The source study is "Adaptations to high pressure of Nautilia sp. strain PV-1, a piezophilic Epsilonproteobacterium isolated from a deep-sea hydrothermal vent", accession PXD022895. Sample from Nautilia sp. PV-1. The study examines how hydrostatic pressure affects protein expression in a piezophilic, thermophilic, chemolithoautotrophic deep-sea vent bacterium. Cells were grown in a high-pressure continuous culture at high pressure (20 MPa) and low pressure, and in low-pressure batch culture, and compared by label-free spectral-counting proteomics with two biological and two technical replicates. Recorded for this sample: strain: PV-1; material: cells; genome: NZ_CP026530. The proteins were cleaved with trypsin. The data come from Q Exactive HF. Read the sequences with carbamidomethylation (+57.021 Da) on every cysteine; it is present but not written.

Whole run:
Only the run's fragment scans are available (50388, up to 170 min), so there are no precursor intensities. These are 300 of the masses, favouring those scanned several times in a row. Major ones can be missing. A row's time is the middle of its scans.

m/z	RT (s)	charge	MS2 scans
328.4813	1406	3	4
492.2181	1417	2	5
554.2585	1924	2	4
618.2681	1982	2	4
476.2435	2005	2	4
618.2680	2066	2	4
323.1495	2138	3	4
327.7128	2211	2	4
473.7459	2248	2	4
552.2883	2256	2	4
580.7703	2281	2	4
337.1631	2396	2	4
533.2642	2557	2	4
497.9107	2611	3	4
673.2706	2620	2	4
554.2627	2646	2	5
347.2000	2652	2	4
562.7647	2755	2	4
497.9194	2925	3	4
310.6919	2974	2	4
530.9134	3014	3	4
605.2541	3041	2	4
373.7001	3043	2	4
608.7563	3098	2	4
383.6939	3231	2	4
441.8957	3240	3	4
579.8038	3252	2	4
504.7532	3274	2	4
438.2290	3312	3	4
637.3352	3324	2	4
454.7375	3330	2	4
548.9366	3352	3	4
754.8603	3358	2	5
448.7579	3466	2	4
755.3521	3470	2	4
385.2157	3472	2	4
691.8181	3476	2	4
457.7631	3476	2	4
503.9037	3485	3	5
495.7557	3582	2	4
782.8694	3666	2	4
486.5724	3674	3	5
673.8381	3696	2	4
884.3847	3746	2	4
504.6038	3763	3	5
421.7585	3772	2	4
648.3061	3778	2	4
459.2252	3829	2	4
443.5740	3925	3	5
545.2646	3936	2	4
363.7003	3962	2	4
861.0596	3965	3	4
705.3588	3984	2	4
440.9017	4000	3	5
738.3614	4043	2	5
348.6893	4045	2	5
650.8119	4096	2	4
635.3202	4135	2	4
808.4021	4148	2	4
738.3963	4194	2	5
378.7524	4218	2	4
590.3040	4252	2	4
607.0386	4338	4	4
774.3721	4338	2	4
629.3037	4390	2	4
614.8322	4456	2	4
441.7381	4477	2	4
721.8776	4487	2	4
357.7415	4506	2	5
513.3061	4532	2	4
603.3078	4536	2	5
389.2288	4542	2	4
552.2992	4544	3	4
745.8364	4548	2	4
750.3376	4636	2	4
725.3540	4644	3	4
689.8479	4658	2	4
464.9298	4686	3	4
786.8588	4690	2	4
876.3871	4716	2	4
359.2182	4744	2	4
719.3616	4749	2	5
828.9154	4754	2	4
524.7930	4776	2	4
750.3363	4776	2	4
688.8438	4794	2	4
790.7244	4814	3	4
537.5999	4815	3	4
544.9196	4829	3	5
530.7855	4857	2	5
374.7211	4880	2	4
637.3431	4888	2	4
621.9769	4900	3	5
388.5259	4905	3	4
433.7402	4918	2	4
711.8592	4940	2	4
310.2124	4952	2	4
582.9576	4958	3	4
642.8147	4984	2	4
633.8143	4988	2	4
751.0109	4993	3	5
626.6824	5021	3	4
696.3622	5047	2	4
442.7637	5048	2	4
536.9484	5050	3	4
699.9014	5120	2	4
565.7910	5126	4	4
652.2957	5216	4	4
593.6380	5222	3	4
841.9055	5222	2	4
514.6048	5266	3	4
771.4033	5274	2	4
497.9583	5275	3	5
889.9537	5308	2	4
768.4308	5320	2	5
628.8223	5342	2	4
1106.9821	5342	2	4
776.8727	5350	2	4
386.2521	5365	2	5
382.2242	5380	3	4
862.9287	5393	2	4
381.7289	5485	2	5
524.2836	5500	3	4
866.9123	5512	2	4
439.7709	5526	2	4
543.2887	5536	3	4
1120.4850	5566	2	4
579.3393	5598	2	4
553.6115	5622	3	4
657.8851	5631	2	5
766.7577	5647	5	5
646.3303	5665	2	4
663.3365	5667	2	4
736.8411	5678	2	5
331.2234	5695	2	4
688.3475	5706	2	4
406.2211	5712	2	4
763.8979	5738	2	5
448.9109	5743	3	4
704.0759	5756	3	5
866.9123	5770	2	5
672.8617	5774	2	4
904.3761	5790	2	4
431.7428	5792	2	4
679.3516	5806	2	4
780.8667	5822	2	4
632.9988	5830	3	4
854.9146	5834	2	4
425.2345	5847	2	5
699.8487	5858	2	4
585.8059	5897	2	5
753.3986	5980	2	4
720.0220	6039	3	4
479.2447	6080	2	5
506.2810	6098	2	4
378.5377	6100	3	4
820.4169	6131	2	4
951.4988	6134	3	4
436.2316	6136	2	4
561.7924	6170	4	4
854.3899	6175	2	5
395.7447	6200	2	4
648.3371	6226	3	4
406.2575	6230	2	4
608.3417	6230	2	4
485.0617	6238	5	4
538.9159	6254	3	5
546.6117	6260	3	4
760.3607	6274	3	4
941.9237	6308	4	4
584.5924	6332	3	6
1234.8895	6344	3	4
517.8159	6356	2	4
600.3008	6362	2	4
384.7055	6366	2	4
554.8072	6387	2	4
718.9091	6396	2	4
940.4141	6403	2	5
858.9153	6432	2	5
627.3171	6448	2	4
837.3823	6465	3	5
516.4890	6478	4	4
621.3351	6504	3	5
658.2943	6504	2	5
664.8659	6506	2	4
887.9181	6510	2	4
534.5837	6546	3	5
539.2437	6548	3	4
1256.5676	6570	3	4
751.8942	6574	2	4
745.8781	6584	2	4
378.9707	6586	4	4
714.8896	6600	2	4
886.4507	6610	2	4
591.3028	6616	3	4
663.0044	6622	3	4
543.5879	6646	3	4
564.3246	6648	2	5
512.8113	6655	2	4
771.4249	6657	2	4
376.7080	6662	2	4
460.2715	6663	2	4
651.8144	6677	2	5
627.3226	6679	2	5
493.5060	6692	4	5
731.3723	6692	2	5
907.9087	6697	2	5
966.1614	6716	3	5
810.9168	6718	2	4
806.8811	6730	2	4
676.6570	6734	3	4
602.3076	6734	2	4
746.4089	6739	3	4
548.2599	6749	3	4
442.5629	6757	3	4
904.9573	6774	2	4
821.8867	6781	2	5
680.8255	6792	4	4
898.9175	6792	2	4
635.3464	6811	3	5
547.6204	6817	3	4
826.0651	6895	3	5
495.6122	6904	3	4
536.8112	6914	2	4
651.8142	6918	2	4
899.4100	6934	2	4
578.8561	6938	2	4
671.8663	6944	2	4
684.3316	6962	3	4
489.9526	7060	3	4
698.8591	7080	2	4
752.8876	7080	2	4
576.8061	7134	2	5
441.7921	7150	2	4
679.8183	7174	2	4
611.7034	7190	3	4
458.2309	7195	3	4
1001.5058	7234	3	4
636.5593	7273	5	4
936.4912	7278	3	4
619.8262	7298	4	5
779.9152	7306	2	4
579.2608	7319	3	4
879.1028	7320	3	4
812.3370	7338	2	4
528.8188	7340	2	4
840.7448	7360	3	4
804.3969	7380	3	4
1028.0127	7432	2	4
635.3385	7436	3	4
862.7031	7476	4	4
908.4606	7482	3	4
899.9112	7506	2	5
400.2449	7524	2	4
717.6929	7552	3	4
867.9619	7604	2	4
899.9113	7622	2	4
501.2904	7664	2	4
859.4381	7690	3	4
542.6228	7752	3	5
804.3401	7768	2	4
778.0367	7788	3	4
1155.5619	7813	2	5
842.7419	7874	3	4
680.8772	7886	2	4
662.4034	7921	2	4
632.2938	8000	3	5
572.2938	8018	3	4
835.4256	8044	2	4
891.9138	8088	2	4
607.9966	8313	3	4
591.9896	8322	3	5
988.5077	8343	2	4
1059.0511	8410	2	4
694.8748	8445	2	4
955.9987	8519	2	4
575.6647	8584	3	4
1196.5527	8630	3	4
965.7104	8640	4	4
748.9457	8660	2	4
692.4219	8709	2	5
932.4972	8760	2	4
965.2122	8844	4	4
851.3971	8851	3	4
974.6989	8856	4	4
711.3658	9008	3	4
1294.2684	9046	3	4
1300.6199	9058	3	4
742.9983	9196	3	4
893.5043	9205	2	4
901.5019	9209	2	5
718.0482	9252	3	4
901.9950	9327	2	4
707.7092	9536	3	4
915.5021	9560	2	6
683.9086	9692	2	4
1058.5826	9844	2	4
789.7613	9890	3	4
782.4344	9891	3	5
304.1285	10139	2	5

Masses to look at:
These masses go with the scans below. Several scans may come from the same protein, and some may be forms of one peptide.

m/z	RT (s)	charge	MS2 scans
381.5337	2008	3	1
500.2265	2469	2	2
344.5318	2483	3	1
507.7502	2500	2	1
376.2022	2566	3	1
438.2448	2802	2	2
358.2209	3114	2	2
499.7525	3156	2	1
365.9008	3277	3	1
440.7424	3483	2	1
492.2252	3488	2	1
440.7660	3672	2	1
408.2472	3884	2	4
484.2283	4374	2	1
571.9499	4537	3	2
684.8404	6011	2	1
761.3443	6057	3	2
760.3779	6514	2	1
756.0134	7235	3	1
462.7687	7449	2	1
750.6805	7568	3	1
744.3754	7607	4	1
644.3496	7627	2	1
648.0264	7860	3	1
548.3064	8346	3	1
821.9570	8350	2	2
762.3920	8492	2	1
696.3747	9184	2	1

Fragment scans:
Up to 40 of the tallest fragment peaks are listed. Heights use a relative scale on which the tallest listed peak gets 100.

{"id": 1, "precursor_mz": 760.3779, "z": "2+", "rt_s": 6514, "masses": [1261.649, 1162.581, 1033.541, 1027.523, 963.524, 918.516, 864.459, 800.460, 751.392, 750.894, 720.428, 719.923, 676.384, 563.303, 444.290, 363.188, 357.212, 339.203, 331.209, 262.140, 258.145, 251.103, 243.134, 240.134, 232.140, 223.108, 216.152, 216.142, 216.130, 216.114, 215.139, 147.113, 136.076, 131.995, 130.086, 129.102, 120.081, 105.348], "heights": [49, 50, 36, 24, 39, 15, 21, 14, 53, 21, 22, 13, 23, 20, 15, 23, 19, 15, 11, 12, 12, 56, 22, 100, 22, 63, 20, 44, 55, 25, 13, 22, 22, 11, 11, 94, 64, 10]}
Best hit: SYLEYSM[+15.9949]SVIVGR
Estimated probability: 85%
Source protein: DNA gyrase subunit A (gyrA, B9L8W8, Nautilia profundicola)
Explained peaks:
136.076	Y immonium
223.108	a2
232.140	y2
251.103	b2
331.209	y3
444.290	y4
800.460	y8-CH4SO
864.459	y8
963.524	y9-CH4SO
1027.523	y9

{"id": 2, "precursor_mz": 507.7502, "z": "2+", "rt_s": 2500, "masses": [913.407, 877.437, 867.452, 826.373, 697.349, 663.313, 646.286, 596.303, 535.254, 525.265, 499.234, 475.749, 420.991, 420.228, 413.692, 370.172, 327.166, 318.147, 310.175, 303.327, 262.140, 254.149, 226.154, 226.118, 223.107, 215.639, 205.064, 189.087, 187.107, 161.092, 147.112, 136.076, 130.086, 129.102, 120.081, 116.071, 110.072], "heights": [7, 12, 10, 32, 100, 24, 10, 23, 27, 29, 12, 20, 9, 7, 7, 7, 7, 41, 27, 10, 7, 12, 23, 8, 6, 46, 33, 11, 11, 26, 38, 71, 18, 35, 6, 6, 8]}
Best hit: M[+15.9949]GITAGSAYK
Estimated probability: 99%
Source protein: DNA gyrase subunit A (gyrA, B9L8W8, Nautilia profundicola)
Explained peaks:
129.102	y1-H2O
130.086	y1-NH3
136.076	Y immonium
147.112	y1
205.064	b2
254.149	b3-CH4SO
310.175	y2
318.147	b3
475.749	p-CH4SO²⁺
499.234	p-NH3²⁺
525.265	y5
596.303	y6
697.349	y7
867.452	y9

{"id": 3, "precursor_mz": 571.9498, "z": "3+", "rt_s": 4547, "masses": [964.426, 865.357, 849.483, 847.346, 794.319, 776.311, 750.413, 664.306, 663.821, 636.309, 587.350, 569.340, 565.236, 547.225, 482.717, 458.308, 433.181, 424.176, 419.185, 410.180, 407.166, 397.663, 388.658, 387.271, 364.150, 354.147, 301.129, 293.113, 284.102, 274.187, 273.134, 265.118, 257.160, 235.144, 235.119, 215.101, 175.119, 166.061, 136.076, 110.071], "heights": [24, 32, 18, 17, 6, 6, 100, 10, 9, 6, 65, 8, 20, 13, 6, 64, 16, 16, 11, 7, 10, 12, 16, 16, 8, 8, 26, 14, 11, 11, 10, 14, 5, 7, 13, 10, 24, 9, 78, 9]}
Best hit: YHPHGDSAVYEALVR
Estimated probability: 99%
Source protein: DNA gyrase subunit A (gyrA, B9L8W8, Nautilia profundicola)
Explained peaks:
110.071	H immonium
136.076	Y immonium
175.119	y1
235.119	internal-HP
257.160	y2-NH3
265.118	internal-YE-CO
273.134	a2
274.187	y2
293.113	internal-YE
301.129	b2
354.147	b6²⁺
364.150	internal-YEA
387.271	y3
388.658	b7-H2O²⁺
397.663	b7²⁺
407.166	internal-PHGD
424.176	b8-H2O²⁺
433.181	b8²⁺
458.308	y4
482.717	b9²⁺
565.236	internal-PHGDSA
569.340	y5-H2O
587.350	y5
750.413	y6
776.311	b7-H2O
794.319	b7
847.346	b8-H2O
849.483	y7
865.357	b8
964.426	b9

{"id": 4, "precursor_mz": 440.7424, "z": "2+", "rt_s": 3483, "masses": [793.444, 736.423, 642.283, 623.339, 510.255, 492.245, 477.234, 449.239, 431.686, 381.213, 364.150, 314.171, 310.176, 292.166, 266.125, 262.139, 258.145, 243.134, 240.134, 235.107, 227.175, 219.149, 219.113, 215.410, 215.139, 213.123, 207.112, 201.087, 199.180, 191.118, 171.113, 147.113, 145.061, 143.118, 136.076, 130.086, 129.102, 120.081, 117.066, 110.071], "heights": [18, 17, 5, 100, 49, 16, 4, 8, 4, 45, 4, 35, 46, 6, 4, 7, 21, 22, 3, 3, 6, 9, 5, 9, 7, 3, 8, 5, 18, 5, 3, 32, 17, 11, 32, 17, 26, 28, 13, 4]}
Best hit: SGIIEAYK
Estimated probability: 99%
Source protein: DNA gyrase subunit A (gyrA, B9L8W8, Nautilia profundicola)
Explained peaks:
117.066	a2
129.102	y1-H2O
130.086	y1-NH3
136.076	Y immonium
143.118	internal-GI-CO
145.061	b2
147.113	y1
171.113	internal-GI
199.180	internal-II-CO
201.087	internal-EA
207.112	internal-AY-CO
215.139	internal-IE-CO
227.175	internal-II
235.107	internal-AY
240.134	b3-H2O
243.134	internal-IE
258.145	b3
292.166	y2-H2O
310.176	y2
314.171	internal-IEA
364.150	internal-EAY
381.213	y3
477.234	internal-IEAY
492.245	y4-H2O
510.255	y4
623.339	y5
736.423	y6
793.444	y7

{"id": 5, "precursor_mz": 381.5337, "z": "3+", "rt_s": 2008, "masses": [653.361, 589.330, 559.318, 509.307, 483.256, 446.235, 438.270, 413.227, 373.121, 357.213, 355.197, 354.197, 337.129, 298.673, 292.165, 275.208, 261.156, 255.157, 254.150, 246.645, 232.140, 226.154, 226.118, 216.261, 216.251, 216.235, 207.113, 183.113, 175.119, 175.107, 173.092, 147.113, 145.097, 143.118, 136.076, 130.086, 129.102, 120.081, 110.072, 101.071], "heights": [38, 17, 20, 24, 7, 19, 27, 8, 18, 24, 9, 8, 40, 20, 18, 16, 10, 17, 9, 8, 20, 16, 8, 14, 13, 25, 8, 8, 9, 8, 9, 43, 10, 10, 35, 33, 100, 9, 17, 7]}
Compared with scan 2, this peptide measures about 128.09 Da heavier. Recurring here: that scan's y1. Moved by the same mass: scan 2's y2 to 438.270 (y3 here), y5 to 653.361 (y6 here).
Best hit: M[+15.9949]GITAGSAYKK
Estimated probability: 99%
Source protein: DNA gyrase subunit A (gyrA, B9L8W8, Nautilia profundicola)
Explained peaks:
129.102	y1-H2O
130.086	y1-NH3
136.076	Y immonium
147.113	y1
246.645	y4-NH3²⁺
254.150	b3-CH4SO
255.157	y4²⁺
275.208	y2
298.673	y5²⁺
355.197	b4-CH4SO
413.227	y8²⁺
438.270	y3
483.256	b6-CH4SO
509.307	y4
653.361	y6

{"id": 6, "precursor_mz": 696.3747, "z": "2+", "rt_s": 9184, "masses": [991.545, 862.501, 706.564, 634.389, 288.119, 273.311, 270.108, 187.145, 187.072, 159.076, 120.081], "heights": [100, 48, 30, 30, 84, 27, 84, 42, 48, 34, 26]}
Best hit: DATLEDILQFVK
Estimated probability: 90%
Source protein: DNA gyrase subunit A (gyrA, B9L8W8, Nautilia profundicola)
Explained peaks:
120.081	F immonium
159.076	a2
187.072	b2
270.108	b3-H2O
288.119	b3
634.389	y5
862.501	y7
991.545	y8

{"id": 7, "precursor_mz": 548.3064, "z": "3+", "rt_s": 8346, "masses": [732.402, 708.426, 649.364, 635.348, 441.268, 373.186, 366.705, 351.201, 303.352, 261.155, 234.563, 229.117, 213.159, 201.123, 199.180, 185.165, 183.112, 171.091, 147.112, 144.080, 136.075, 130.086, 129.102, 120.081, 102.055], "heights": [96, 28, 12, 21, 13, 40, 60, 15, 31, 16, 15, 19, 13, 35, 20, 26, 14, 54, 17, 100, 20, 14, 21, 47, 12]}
Best hit: EVIVIDELPFQVNK
Estimated probability: 90%
Source protein: DNA gyrase subunit A (gyrA, B9L8W8, Nautilia profundicola)
Explained peaks:
102.055	a1
120.081	F immonium
129.102	y1-H2O
130.086	y1-NH3
147.112	y1
185.165	internal-VI-CO
201.123	a2
213.159	internal-VI
229.117	b2
261.155	y2
366.705	y6²⁺
373.186	internal-PFQ
441.268	b4
635.348	y5
732.402	y6

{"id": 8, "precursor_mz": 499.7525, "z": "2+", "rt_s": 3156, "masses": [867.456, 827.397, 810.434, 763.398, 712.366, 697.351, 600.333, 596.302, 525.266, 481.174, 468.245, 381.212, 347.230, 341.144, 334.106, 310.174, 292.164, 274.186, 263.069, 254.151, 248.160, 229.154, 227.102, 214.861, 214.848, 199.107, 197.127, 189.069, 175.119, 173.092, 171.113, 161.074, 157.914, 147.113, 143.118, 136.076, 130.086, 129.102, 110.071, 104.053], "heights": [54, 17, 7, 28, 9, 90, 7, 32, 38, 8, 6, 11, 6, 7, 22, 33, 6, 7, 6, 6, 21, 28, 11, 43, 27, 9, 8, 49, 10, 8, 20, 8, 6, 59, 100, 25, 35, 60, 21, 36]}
Compared with scan 2, this peptide measures about 16.00 Da lighter. Recurring here: scan 2's y1, y2, y5, y6, y7 and y9. Shifted by that mass: scan 2's b2 to 189.069.
Best hit: MGITAGSAYK
Estimated probability: 99%
Source protein: DNA gyrase subunit A (gyrA, B9L8W8, Nautilia profundicola)
Explained peaks:
104.053	M immonium
129.102	y1-H2O
130.086	y1-NH3
136.076	Y immonium
143.118	internal-GI-CO
147.113	y1
161.074	a2
171.113	internal-GI
173.092	internal-TA
189.069	b2
292.164	y2-H2O
310.174	y2
381.212	y3
468.245	y4
525.266	y5
596.302	y6
697.351	y7
810.434	y8
867.456	y9

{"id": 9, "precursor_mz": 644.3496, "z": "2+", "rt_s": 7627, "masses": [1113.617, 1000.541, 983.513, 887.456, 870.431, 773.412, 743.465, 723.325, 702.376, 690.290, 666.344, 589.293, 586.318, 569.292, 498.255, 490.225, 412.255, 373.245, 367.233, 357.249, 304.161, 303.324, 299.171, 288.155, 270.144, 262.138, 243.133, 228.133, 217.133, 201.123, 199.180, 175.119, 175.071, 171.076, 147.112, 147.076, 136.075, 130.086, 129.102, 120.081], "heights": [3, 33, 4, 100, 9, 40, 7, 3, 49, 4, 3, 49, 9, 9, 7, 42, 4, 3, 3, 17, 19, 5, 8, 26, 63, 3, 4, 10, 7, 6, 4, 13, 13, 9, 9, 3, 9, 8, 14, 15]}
Best hit: SSLLNALVGEER
Estimated probability: 99%
Source protein: GTPase Der (der, B9L7G9, Nautilia profundicola)
Explained peaks:
147.076	a2
175.071	b2
175.119	y1
201.123	internal-SL
228.133	internal-LN
270.144	b3-H2O
288.155	b3
299.171	internal-LNA
304.161	y2
412.255	internal-LLNA
490.225	y4
498.255	b5-NH3
569.292	b6-NH3
586.318	b6
589.293	y5
702.376	y6
773.412	y7
870.431	y8-NH3
887.456	y8
983.513	y9-NH3
1000.541	y9
1113.617	y10

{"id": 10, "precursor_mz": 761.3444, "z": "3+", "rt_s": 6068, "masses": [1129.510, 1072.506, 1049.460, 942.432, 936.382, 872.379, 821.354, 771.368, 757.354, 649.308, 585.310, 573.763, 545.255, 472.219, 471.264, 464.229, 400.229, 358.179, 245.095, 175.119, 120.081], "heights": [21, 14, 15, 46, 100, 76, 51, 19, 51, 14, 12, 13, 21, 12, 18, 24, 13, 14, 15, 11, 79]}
Best hit: M[+15.9949]PLIDGQGNFGSIDGDNAAAM[+15.9949]R
Estimated probability: 98%
Source protein: DNA gyrase subunit A (gyrA, B9L8W8, Nautilia profundicola)
Explained peaks:
120.081	F immonium
175.119	y1
245.095	b2
358.179	b3
400.229	y4-CH4SO
464.229	y4
471.264	b4
585.310	y6-CH4SO
649.308	y6
757.354	y8-CH4SO
771.368	b7
821.354	y8
872.379	y9-CH4SO
936.382	y9
942.432	b9
1049.460	y10
1072.506	y11-CH4SO

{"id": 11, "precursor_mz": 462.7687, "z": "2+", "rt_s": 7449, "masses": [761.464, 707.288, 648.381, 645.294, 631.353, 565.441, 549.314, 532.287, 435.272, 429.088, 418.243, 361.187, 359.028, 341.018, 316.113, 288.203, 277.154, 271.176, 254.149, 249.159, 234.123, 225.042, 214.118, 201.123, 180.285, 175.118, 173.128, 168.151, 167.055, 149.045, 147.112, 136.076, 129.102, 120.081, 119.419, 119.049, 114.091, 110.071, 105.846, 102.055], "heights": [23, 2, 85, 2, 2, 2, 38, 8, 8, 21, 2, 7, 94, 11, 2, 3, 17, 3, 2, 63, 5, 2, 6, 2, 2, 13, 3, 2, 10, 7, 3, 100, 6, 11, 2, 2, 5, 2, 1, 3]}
Best hit: YLVNFLR
Estimated probability: 99%
Source protein: GTPase Der (der, B9L7G9, Nautilia profundicola)
Explained peaks:
120.081	F immonium
136.076	Y immonium
175.118	y1
214.118	internal-VN
249.159	a2
271.176	y2-NH3
277.154	b2
288.203	y2
361.187	internal-VNF
418.243	y3-NH3
435.272	y3
532.287	y4-NH3
549.314	y4
631.353	y5-NH3
648.381	y5
761.464	y6

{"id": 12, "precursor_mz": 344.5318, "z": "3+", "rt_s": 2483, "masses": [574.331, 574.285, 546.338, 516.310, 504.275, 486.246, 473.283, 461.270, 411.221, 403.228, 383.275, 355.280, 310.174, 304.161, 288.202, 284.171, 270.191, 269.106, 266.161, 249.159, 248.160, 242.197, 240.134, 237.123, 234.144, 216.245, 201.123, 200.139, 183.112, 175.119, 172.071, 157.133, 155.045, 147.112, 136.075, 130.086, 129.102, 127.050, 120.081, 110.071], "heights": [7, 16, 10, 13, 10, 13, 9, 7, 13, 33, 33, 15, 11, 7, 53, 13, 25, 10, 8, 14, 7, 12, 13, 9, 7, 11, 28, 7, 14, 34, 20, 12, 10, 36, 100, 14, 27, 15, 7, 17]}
Best hit: RILYAMHK
Estimated probability: 99%
Source protein: DNA gyrase subunit A (gyrA, B9L8W8, Nautilia profundicola)
Explained peaks:
110.071	H immonium
129.102	y1-H2O
130.086	y1-NH3
136.075	Y immonium
147.112	y1
242.197	a2
266.161	y2-H2O
270.191	b2
284.171	y2
355.280	a3
383.275	b3
486.246	y4
546.338	b4

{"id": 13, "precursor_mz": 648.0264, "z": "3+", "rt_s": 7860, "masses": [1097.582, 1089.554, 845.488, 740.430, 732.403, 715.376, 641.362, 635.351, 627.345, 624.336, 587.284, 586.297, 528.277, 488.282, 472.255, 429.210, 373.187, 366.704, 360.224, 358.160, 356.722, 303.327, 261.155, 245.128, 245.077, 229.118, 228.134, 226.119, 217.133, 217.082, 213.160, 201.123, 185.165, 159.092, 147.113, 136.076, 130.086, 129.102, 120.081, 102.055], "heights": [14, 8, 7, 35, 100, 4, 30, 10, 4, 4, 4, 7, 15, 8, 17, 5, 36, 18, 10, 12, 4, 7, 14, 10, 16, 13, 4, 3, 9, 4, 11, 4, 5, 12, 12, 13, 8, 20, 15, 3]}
Against scan 7, this peptide measures about 299.16 Da heavier. Shared peaks include scan 7's y1, y2, y5, y6 and y6²⁺. Shifted by that mass: that scan's b2 to 528.277 (b5 here), b4 to 740.430 (b7 here).
Best hit: GNKEVIVIDELPFQVNK
Estimated probability: 99%
Source protein: DNA gyrase subunit A (gyrA, B9L8W8, Nautilia profundicola)
Explained peaks:
102.055	E immonium
120.081	F immonium
129.102	y1-H2O
130.086	y1-NH3
147.113	y1
185.165	internal-VI-CO
201.123	internal-EV-CO
213.160	internal-VI
217.082	internal-DE-CO
217.133	internal-PF-CO
228.134	internal-QV
229.118	internal-EV
245.077	internal-DE
245.128	internal-PF
261.155	y2
358.160	internal-IDE
360.224	y3
366.704	y6²⁺
373.187	internal-PFQ
429.210	b4
472.255	internal-PFQV
488.282	y4
528.277	b5
586.297	internal-PFQVN
624.336	b6-NH3
635.351	y5
641.362	b6
715.376	y6-NH3
732.403	y6
740.430	b7
845.488	y7
1089.554	y9
1097.582	b10

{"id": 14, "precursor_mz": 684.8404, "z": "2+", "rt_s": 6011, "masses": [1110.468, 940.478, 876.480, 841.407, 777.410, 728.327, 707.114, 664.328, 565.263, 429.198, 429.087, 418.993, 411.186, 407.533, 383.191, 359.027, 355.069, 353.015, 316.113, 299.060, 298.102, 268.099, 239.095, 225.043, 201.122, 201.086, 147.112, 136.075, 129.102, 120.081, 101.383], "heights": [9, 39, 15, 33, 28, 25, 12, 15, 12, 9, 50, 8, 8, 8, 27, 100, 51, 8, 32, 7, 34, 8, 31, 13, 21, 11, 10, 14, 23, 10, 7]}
Best hit: EADLVLYM[+15.9949]VDGK
Estimated probability: 99%
Source protein: GTPase Der (der, B9L7G9, Nautilia profundicola)
Explained peaks:
129.102	y1-H2O
136.075	Y immonium
147.112	y1
201.086	b2
298.102	b3-H2O
316.113	b3
411.186	b4-H2O
429.198	b4
565.263	y5
664.328	y6-CH4SO
728.327	y6
777.410	y7-CH4SO
841.407	y7
876.480	y8-CH4SO
940.478	y8

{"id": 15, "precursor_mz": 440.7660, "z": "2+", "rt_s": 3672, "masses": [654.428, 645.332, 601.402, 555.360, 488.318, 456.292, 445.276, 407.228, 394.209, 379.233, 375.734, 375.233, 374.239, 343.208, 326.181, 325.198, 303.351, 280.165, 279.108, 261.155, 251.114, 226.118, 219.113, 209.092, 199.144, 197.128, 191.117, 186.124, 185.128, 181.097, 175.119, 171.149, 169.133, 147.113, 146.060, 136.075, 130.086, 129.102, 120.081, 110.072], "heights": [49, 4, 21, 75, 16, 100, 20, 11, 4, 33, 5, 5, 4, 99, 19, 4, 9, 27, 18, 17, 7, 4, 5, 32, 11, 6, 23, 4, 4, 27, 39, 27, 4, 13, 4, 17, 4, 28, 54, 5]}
Best hit: EPVVLPAR
Estimated probability: 99%
Source protein: DNA gyrase subunit A (gyrA, B9L8W8, Nautilia profundicola)
Explained peaks:
169.133	internal-PV-CO
171.149	internal-VV-CO
175.119	y1
197.128	internal-PV
199.144	internal-VV
209.092	b2-H2O
325.198	y3-H2O
326.181	y3-NH3
343.208	y3
407.228	b4-H2O
456.292	y4
555.360	y5
654.428	y6

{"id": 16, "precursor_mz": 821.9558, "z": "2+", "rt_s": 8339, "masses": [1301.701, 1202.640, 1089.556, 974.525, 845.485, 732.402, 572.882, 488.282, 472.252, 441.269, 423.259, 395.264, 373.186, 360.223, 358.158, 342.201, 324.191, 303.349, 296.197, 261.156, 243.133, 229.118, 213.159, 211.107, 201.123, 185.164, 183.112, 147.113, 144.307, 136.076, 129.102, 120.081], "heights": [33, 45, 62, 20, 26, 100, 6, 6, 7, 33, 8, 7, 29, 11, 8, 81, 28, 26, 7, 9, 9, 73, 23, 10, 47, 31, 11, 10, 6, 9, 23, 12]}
The same neutral mass as scan 7, at another charge and at about the same time. The peaks in common include that scan's b2, b4, y1, y2 and y6.
Best hit: EVIVIDELPFQVNK
Estimated probability: 99%
Source protein: DNA gyrase subunit A (gyrA, B9L8W8, Nautilia profundicola)
Explained peaks:
120.081	F immonium
129.102	y1-H2O
147.113	y1
185.164	internal-VI-CO
201.123	a2
211.107	b2-H2O
213.159	internal-VI
229.118	b2
243.133	internal-EL
261.156	y2
324.191	b3-H2O
342.201	b3
358.158	internal-IDE
360.223	y3
373.186	internal-PFQ
423.259	b4-H2O
441.269	b4
472.252	internal-PFQV
488.282	y4
732.402	y6
845.485	y7
974.525	y8
1089.556	y9
1202.640	y10
1301.701	y11

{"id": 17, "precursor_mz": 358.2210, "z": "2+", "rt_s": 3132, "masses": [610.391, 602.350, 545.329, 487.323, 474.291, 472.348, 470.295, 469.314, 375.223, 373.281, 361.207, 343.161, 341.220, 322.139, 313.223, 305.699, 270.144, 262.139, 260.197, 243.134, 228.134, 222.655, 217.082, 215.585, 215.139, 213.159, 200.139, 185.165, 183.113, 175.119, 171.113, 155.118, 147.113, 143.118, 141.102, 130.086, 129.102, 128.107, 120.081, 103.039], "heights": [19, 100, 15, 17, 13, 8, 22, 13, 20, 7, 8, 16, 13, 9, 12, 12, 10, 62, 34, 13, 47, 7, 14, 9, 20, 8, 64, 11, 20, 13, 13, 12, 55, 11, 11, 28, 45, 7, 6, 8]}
Best hit: IGGLIDK
Estimated probability: 99%
Source protein: GTPase Der (der, B9L7G9, Nautilia profundicola)
Explained peaks:
129.102	y1-H2O
130.086	y1-NH3
143.118	a2
147.113	y1
171.113	b2
200.139	a3
228.134	b3
262.139	y2
313.223	a4
341.220	b4
375.223	y3
470.295	y4-H2O
545.329	y5
602.350	y6

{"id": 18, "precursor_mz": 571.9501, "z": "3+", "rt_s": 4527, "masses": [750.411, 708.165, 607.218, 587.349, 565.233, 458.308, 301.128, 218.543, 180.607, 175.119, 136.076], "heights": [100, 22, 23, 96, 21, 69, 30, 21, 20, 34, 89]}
The same precursor as scan 3 and at about the same time. The peaks in common include that scan's b2, y1, y4, y5 and y6.
Best hit: YHPHGDSAVYEALVR
Estimated probability: 90%
Source protein: DNA gyrase subunit A (gyrA, B9L8W8, Nautilia profundicola)
Explained peaks:
136.076	Y immonium
175.119	y1
301.128	b2
458.308	y4
565.233	internal-PHGDSA
587.349	y5
750.411	y6

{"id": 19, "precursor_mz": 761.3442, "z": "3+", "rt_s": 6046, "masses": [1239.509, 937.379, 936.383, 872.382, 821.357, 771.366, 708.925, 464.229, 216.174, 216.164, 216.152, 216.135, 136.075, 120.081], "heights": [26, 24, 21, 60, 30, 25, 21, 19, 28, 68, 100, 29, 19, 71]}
The same precursor as scan 10 and at about the same time. Recurring here: scan 10's b7, y4, y8 and y9.
Best hit: M[+15.9949]PLIDGQGNFGSIDGDNAAAM[+15.9949]R
Estimated probability: 60%
Source protein: DNA gyrase subunit A (gyrA, B9L8W8, Nautilia profundicola), if the peptide is right
Explained peaks:
120.081	F immonium
464.229	y4
771.366	b7
821.357	y8
872.382	y9-CH4SO
936.383	y9
937.379	y9+i

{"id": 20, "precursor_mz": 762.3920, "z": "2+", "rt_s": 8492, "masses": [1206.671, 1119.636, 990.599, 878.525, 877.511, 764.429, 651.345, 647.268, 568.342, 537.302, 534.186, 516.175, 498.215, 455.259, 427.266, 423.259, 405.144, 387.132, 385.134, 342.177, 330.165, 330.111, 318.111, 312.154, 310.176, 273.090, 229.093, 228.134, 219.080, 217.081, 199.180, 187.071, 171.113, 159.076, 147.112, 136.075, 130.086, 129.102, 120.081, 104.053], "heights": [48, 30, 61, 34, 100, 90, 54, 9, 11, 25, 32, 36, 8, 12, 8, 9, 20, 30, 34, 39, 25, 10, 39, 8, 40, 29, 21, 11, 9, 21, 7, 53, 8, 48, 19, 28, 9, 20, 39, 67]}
Best hit: DAMSEIILNNLYK
Estimated probability: 99%
Source protein: DNA gyrase subunit A (gyrA, B9L8W8, Nautilia profundicola)
Explained peaks:
104.053	M immonium
129.102	y1-H2O
130.086	y1-NH3
136.075	Y immonium
147.112	y1
159.076	a2
187.071	b2
217.081	internal-SE
219.080	internal-MS
228.134	internal-LN
229.093	internal-NN
310.176	y2
312.154	internal-SEI-H2O
318.111	b3
330.165	internal-SEI
342.177	internal-LNN
387.132	b4-H2O
405.144	b4
423.259	y3
455.259	internal-ILNN
516.175	b5-H2O
534.186	b5
537.302	y4
647.268	b6
651.345	y5
764.429	y6
877.511	y7
990.599	y8
1119.636	y9
1206.671	y10

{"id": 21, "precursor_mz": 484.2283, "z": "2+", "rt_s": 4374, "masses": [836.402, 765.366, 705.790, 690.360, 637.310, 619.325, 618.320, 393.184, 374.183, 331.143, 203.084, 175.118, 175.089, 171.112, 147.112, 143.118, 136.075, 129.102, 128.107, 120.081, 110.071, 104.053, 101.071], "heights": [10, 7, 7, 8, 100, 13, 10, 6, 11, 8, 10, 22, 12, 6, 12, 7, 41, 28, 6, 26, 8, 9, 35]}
Best hit: MAQPFSMR
Estimated probability: 99%
Source protein: DNA gyrase subunit A (gyrA, B9L8W8, Nautilia profundicola)
Explained peaks:
101.071	Q immonium
104.053	M immonium
120.081	F immonium
175.089	a2
175.118	y1
203.084	b2
331.143	b3
374.183	y6-H2O²⁺
393.184	y3
637.310	y5
765.366	y6
836.402	y7

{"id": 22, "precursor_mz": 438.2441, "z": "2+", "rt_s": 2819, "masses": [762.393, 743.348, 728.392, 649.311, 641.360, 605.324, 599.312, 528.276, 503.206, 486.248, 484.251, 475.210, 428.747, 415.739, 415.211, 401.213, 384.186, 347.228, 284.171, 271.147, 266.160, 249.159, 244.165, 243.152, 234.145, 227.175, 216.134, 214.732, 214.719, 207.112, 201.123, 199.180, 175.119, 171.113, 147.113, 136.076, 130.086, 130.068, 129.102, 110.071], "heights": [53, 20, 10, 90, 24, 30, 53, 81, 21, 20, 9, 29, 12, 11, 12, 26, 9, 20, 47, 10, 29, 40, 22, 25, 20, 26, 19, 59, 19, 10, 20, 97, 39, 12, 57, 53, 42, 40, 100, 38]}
Compared with scan 12, this peptide measures about 156.10 Da lighter. The peaks in common include scan 12's y1, y2 and y4. Shifted by that mass: that scan's b3 to 227.175 (b2 here).
Best hit: ILYAMHK
Estimated probability: 98%
Source protein: DNA gyrase subunit A (gyrA, B9L8W8, Nautilia profundicola)
Explained peaks:
110.071	H immonium
129.102	y1-H2O
130.086	y1-NH3
136.076	Y immonium
147.113	y1
199.180	a2
227.175	b2
266.160	y2-H2O
284.171	y2
415.211	y3
486.248	y4
503.206	internal-YAMH
649.311	y5
762.393	y6

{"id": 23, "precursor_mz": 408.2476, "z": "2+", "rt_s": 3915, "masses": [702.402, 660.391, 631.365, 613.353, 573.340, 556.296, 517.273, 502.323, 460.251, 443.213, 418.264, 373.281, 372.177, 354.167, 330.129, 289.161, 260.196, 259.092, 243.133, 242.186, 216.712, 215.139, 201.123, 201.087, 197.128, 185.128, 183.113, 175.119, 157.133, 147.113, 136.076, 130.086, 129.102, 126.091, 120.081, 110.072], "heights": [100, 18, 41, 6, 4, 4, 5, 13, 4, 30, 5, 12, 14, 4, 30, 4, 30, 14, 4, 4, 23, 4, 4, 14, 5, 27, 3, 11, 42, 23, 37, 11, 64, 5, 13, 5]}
Best hit: IAEELLK
Estimated probability: 99%
Source protein: DNA gyrase subunit A (gyrA, B9L8W8, Nautilia profundicola)
Explained peaks:
129.102	y1-H2O
130.086	y1-NH3
147.113	y1
157.133	a2
185.128	b2
201.087	internal-AE
215.139	internal-EL-CO
242.186	y2-H2O
243.133	internal-EL
259.092	internal-EE
260.196	y2
330.129	internal-AEE
354.167	internal-EEL-H2O
372.177	internal-EEL
373.281	y3
443.213	b4
502.323	y4
556.296	b5
613.353	y5-H2O
631.365	y5
702.402	y6

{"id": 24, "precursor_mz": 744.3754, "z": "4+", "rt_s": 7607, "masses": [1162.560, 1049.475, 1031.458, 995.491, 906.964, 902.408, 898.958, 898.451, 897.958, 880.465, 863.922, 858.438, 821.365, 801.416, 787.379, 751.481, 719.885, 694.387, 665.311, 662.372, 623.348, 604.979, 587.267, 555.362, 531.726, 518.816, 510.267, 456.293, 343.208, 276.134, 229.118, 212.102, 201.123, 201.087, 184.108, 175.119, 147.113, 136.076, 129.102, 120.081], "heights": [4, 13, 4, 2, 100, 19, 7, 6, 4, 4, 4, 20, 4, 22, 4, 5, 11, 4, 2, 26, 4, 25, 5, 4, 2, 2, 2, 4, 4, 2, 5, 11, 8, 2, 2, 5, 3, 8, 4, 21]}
Against scan 15, this peptide measures about 2093.96 Da heavier. Shared peaks include scan 15's y1, y3, y4 and y5.
Best hit: DIDKDTVDFIPNYDGTEREPVVLPAR
Estimated probability: 99%
Source protein: DNA gyrase subunit A (gyrA, B9L8W8, Nautilia profundicola)
Explained peaks:
120.081	F immonium
136.076	Y immonium
175.119	y1
184.108	internal-PN-CO
201.123	a2
212.102	internal-PN
229.118	b2
343.208	y3
456.293	y4
518.816	y9²⁺
555.362	y5
587.267	b5
604.979	y16³⁺
662.372	y12²⁺
719.885	y13²⁺
751.481	y7
787.379	b7
801.416	y14²⁺
858.438	y15²⁺
897.958	y16-H2O²⁺
898.451	y16-NH3²⁺
898.958	y16-NH3²⁺+i
902.408	b8
906.964	y16²⁺
1031.458	b9-H2O
1049.475	b9
1162.560	b10
Likely co-fragmented peptide: AEYEDWAITSFR/2 at m/z 744.34, with b2 201.087, y4 510.267, y5 623.348, y6 694.387, y7 880.465, y8 995.491

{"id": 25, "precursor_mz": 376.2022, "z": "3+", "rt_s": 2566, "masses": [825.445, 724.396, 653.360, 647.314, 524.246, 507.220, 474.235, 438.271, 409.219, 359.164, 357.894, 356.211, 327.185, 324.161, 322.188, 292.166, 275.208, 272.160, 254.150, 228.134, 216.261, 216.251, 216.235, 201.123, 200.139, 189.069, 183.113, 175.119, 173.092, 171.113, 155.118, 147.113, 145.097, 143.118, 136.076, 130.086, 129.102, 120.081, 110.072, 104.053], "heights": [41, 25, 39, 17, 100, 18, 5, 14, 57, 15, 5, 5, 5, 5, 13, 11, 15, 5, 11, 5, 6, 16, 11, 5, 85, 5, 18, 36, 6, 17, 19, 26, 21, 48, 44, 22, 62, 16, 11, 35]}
Relative to scan 5, this peptide measures about 15.99 Da lighter. Recurring here: scan 5's y1, y2, y3 and y6.
Best hit: MGITAGSAYKK
Estimated probability: 99%
Source protein: DNA gyrase subunit A (gyrA, B9L8W8, Nautilia profundicola)
Explained peaks:
104.053	M immonium
129.102	y1-H2O
130.086	y1-NH3
136.076	Y immonium
147.113	y1
189.069	b2
254.150	internal-GIT-H2O
272.160	internal-GIT
275.208	y2
327.185	y6²⁺
438.271	y3
474.235	b5
653.360	y6
724.396	y7
825.445	y8

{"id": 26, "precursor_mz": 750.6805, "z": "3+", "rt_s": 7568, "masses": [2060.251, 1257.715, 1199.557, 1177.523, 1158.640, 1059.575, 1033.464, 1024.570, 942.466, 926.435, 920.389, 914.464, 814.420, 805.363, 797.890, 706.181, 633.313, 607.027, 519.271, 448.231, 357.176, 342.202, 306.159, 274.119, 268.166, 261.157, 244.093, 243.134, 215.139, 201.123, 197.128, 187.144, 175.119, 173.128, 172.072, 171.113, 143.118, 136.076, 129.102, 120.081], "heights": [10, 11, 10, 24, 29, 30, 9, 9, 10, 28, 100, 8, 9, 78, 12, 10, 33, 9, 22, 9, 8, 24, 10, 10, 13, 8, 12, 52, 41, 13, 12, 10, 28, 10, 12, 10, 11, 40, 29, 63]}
Best hit: MPLIDGQGNFGSIDGDNAAAMR
Estimated probability: 90%
Source protein: DNA gyrase subunit A (gyrA, B9L8W8, Nautilia profundicola)
Explained peaks:
120.081	F immonium
172.072	internal-GN
173.128	internal-SI-CO
175.119	y1
201.123	internal-SI
274.119	internal-AAM
306.159	y2
342.202	internal-LID
448.231	y4
519.271	y5
633.313	y6
805.363	y8
920.389	y9
926.435	b9
1033.464	y10
1177.523	y12
1199.557	b12-H2O

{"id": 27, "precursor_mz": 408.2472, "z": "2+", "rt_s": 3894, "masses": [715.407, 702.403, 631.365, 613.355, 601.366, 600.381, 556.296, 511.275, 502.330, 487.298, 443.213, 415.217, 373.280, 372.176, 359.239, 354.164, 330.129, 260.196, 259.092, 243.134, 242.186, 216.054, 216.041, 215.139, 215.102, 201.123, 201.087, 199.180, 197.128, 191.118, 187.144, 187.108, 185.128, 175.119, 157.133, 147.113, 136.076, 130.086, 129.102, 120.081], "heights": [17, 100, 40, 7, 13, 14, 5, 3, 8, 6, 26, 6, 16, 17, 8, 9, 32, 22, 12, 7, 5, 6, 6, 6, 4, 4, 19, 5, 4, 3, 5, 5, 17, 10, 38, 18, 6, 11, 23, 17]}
The same precursor as scan 23 and at about the same time. Shared peaks include that scan's b2, b4, b5, y1, y2, y3, y5 and y6.
Best hit: IAEELLK
Estimated probability: 99%
Source protein: DNA gyrase subunit A (gyrA, B9L8W8, Nautilia profundicola)
Explained peaks:
129.102	y1-H2O
130.086	y1-NH3
147.113	y1
157.133	a2
185.128	b2
201.087	internal-AE
215.139	internal-EL-CO
242.186	y2-H2O
243.134	internal-EL
259.092	internal-EE
260.196	y2
330.129	internal-AEE
354.164	internal-EEL-H2O
372.176	internal-EEL
373.280	y3
415.217	a4
443.213	b4
556.296	b5
613.355	y5-H2O
631.365	y5
702.403	y6

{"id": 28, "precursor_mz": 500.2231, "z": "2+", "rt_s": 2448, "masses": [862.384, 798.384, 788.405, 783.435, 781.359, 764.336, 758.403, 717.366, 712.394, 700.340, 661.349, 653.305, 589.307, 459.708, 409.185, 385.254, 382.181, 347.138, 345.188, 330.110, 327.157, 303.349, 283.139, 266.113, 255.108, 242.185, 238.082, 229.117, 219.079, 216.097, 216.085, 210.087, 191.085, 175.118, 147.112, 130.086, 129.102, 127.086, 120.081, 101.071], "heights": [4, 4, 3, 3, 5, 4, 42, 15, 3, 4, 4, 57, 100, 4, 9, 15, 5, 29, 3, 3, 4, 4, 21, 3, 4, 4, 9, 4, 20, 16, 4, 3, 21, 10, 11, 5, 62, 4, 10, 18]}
Best hit: M[+15.9949]AQPFSM[+15.9949]R
Estimated probability: 99%
Source protein: DNA gyrase subunit A (gyrA, B9L8W8, Nautilia profundicola)
Explained peaks:
101.071	Q immonium
120.081	F immonium
175.118	y1
191.085	a2
219.079	b2
283.139	b3-CH4SO
327.157	y5²⁺
330.110	b3-NH3
345.188	y3-CH4SO
347.138	b3
382.181	y6-H2O²⁺
409.185	y3
589.307	y5-CH4SO
653.305	y5
717.366	y6-CH4SO
764.336	y6-NH3
781.359	y6
788.405	y7-CH4SO

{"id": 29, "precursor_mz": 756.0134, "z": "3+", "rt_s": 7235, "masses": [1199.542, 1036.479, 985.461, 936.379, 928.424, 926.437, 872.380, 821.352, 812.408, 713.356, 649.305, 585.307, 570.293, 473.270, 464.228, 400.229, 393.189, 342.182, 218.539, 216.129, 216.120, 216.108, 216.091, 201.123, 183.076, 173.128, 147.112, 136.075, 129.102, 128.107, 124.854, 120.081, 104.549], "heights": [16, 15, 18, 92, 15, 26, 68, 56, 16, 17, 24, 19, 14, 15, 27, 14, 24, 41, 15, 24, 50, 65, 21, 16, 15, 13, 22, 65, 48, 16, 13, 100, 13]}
Compared with scan 10, this peptide measures about 15.99 Da lighter. Shared peaks include scan 10's y4, y6, y8 and y9. Shifted by that mass: scan 10's b3 to 342.182, b9 to 926.437.
Best hit: MPLIDGQGNFGSIDGDNAAAM[+15.9949]R
Estimated probability: 90%
Source protein: DNA gyrase subunit A (gyrA, B9L8W8, Nautilia profundicola)
Explained peaks:
120.081	F immonium
173.128	internal-SI-CO
201.123	internal-SI
342.182	b3
393.189	y3
400.229	y4-CH4SO
464.228	y4
570.293	b5
585.307	y6-CH4SO
649.305	y6
821.352	y8
872.380	y9-CH4SO
926.437	b9
936.379	y9
985.461	y10-CH4SO
1199.542	b12-H2O

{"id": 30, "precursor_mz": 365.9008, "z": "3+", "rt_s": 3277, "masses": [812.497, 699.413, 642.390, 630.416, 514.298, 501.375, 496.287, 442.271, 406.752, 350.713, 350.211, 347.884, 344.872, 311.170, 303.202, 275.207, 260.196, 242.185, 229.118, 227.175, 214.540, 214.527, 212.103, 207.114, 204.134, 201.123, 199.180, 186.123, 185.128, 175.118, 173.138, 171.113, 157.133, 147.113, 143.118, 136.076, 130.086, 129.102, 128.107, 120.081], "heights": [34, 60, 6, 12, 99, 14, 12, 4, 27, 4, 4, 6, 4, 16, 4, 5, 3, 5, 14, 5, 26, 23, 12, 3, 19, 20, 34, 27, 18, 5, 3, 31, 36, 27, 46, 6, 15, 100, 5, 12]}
Best hit: VAILGKPNVGK
Estimated probability: 99%
Source protein: GTPase Der (der, B9L7G9, Nautilia profundicola)
Explained peaks:
129.102	y1-H2O
130.086	y1-NH3
143.118	a2
147.113	y1
157.133	internal-AI-CO
171.113	b2
185.128	internal-AI
186.123	y2-H2O
199.180	internal-IL-CO
204.134	y2
212.103	internal-PN
227.175	internal-IL
303.202	y3
311.170	internal-PNV
350.211	y7²⁺
406.752	y8²⁺
514.298	y5
642.390	y6
699.413	y7
812.497	y8

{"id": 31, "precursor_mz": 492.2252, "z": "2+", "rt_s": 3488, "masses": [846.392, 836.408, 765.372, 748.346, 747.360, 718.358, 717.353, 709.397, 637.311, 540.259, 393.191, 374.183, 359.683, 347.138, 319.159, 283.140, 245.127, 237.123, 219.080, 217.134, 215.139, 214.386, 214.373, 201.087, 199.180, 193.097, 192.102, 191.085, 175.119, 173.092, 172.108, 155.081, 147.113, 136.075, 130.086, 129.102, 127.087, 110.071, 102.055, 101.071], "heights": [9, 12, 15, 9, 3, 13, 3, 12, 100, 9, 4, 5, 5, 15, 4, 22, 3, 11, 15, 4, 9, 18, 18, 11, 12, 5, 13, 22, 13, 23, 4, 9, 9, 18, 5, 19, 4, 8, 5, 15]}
Against scan 28, this peptide measures about 16.00 Da lighter. Recurring here: that scan's b2, b3 and y1. Moved by the same mass, divided by the ion's charge: scan 28's y3 to 393.191, y5 to 637.311, y5²⁺ to 319.159, y6 to 765.372.
Best hit: M[+15.9949]AQPFSMR
Estimated probability: 99%
Source protein: DNA gyrase subunit A (gyrA, B9L8W8, Nautilia profundicola)
Explained peaks:
101.071	Q immonium
155.081	b2-CH4SO
175.119	y1
191.085	a2
217.134	internal-PF-CO
219.080	b2
245.127	internal-PF
283.140	b3-CH4SO
319.159	y5²⁺
347.138	b3
374.183	y6-H2O²⁺
393.191	y3
540.259	y4
637.311	y5
747.360	y6-H2O
748.346	y6-NH3
765.372	y6
836.408	y7

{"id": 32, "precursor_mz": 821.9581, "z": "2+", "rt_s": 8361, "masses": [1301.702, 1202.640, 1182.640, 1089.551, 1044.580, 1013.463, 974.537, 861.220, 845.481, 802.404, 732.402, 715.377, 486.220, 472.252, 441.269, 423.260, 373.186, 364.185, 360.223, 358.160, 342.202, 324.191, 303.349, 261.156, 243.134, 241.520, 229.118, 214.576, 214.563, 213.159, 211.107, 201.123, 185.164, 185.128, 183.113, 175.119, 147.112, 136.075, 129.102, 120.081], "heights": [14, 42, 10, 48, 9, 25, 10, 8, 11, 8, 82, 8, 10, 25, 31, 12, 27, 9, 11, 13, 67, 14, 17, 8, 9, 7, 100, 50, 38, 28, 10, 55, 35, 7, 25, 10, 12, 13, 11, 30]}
Same neutral mass as scan 7, at another charge and at about the same time. The peaks in common include that scan's b2, b4, y1, y2 and y6.
Best hit: EVIVIDELPFQVNK
Estimated probability: 99%
Source protein: DNA gyrase subunit A (gyrA, B9L8W8, Nautilia profundicola)
Explained peaks:
120.081	F immonium
129.102	y1-H2O
147.112	y1
185.164	internal-VI-CO
201.123	a2
211.107	b2-H2O
213.159	internal-VI
229.118	b2
243.134	internal-EL
261.156	y2
324.191	b3-H2O
342.202	b3
358.160	internal-IDE
360.223	y3
373.186	internal-PFQ
423.260	b4-H2O
441.269	b4
472.252	internal-PFQV
715.377	y6-NH3
732.402	y6
845.481	y7
974.537	y8
1089.551	y9
1202.640	y10
1301.702	y11

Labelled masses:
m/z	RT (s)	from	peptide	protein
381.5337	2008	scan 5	M[+15.9949]GITAGSAYKK	gyrA
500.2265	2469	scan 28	M[+15.9949]AQPFSM[+15.9949]R	gyrA
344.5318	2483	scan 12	RILYAMHK	gyrA
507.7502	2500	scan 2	M[+15.9949]GITAGSAYK	gyrA
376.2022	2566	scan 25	MGITAGSAYKK	gyrA
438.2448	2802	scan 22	ILYAMHK	gyrA
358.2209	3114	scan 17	IGGLIDK	der
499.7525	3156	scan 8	MGITAGSAYK	gyrA
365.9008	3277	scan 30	VAILGKPNVGK	der
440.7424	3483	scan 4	SGIIEAYK	gyrA
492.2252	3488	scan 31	M[+15.9949]AQPFSMR	gyrA
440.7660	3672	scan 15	EPVVLPAR	gyrA
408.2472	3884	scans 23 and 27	IAEELLK	gyrA
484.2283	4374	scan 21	MAQPFSMR	gyrA
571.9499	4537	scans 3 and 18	YHPHGDSAVYEALVR	gyrA
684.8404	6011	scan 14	EADLVLYM[+15.9949]VDGK	der
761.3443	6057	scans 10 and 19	M[+15.9949]PLIDGQGNFGSIDGDNAAAM[+15.9949]R	gyrA
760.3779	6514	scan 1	SYLEYSM[+15.9949]SVIVGR	gyrA
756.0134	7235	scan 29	MPLIDGQGNFGSIDGDNAAAM[+15.9949]R	gyrA
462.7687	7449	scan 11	YLVNFLR	der
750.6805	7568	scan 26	MPLIDGQGNFGSIDGDNAAAMR	gyrA
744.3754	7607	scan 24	DIDKDTVDFIPNYDGTEREPVVLPAR	gyrA
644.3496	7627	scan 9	SSLLNALVGEER	der
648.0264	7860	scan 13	GNKEVIVIDELPFQVNK	gyrA
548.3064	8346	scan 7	EVIVIDELPFQVNK	gyrA
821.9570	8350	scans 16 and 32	EVIVIDELPFQVNK	gyrA
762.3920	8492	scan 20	DAMSEIILNNLYK	gyrA
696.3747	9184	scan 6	DATLEDILQFVK	gyrA

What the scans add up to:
- Scans 1, 2, 3, 4, 5, 6, 7, 8, 10, 12, 13, 15, 16, 18, 20, 21, 22, 23, 24, 25, 26, 27, 28, 29, 31 and 32: 16 peptides of DNA gyrase subunit A (gyrA, B9L8W8, Nautilia profundicola). These scans cover residues 15-27, 42-60, 72-116, 125-157, 197-208, 222-229, 247-263 and 303-315 of its 816 residues. Scan 19 may belong here too.
- Scans 9, 11, 14, 17 and 30: 5 peptides of GTPase Der (der, B9L7G9, Nautilia profundicola). These scans cover residues 4-14, 81-92, 212-223, 300-306 and 431-437 of its 461 residues.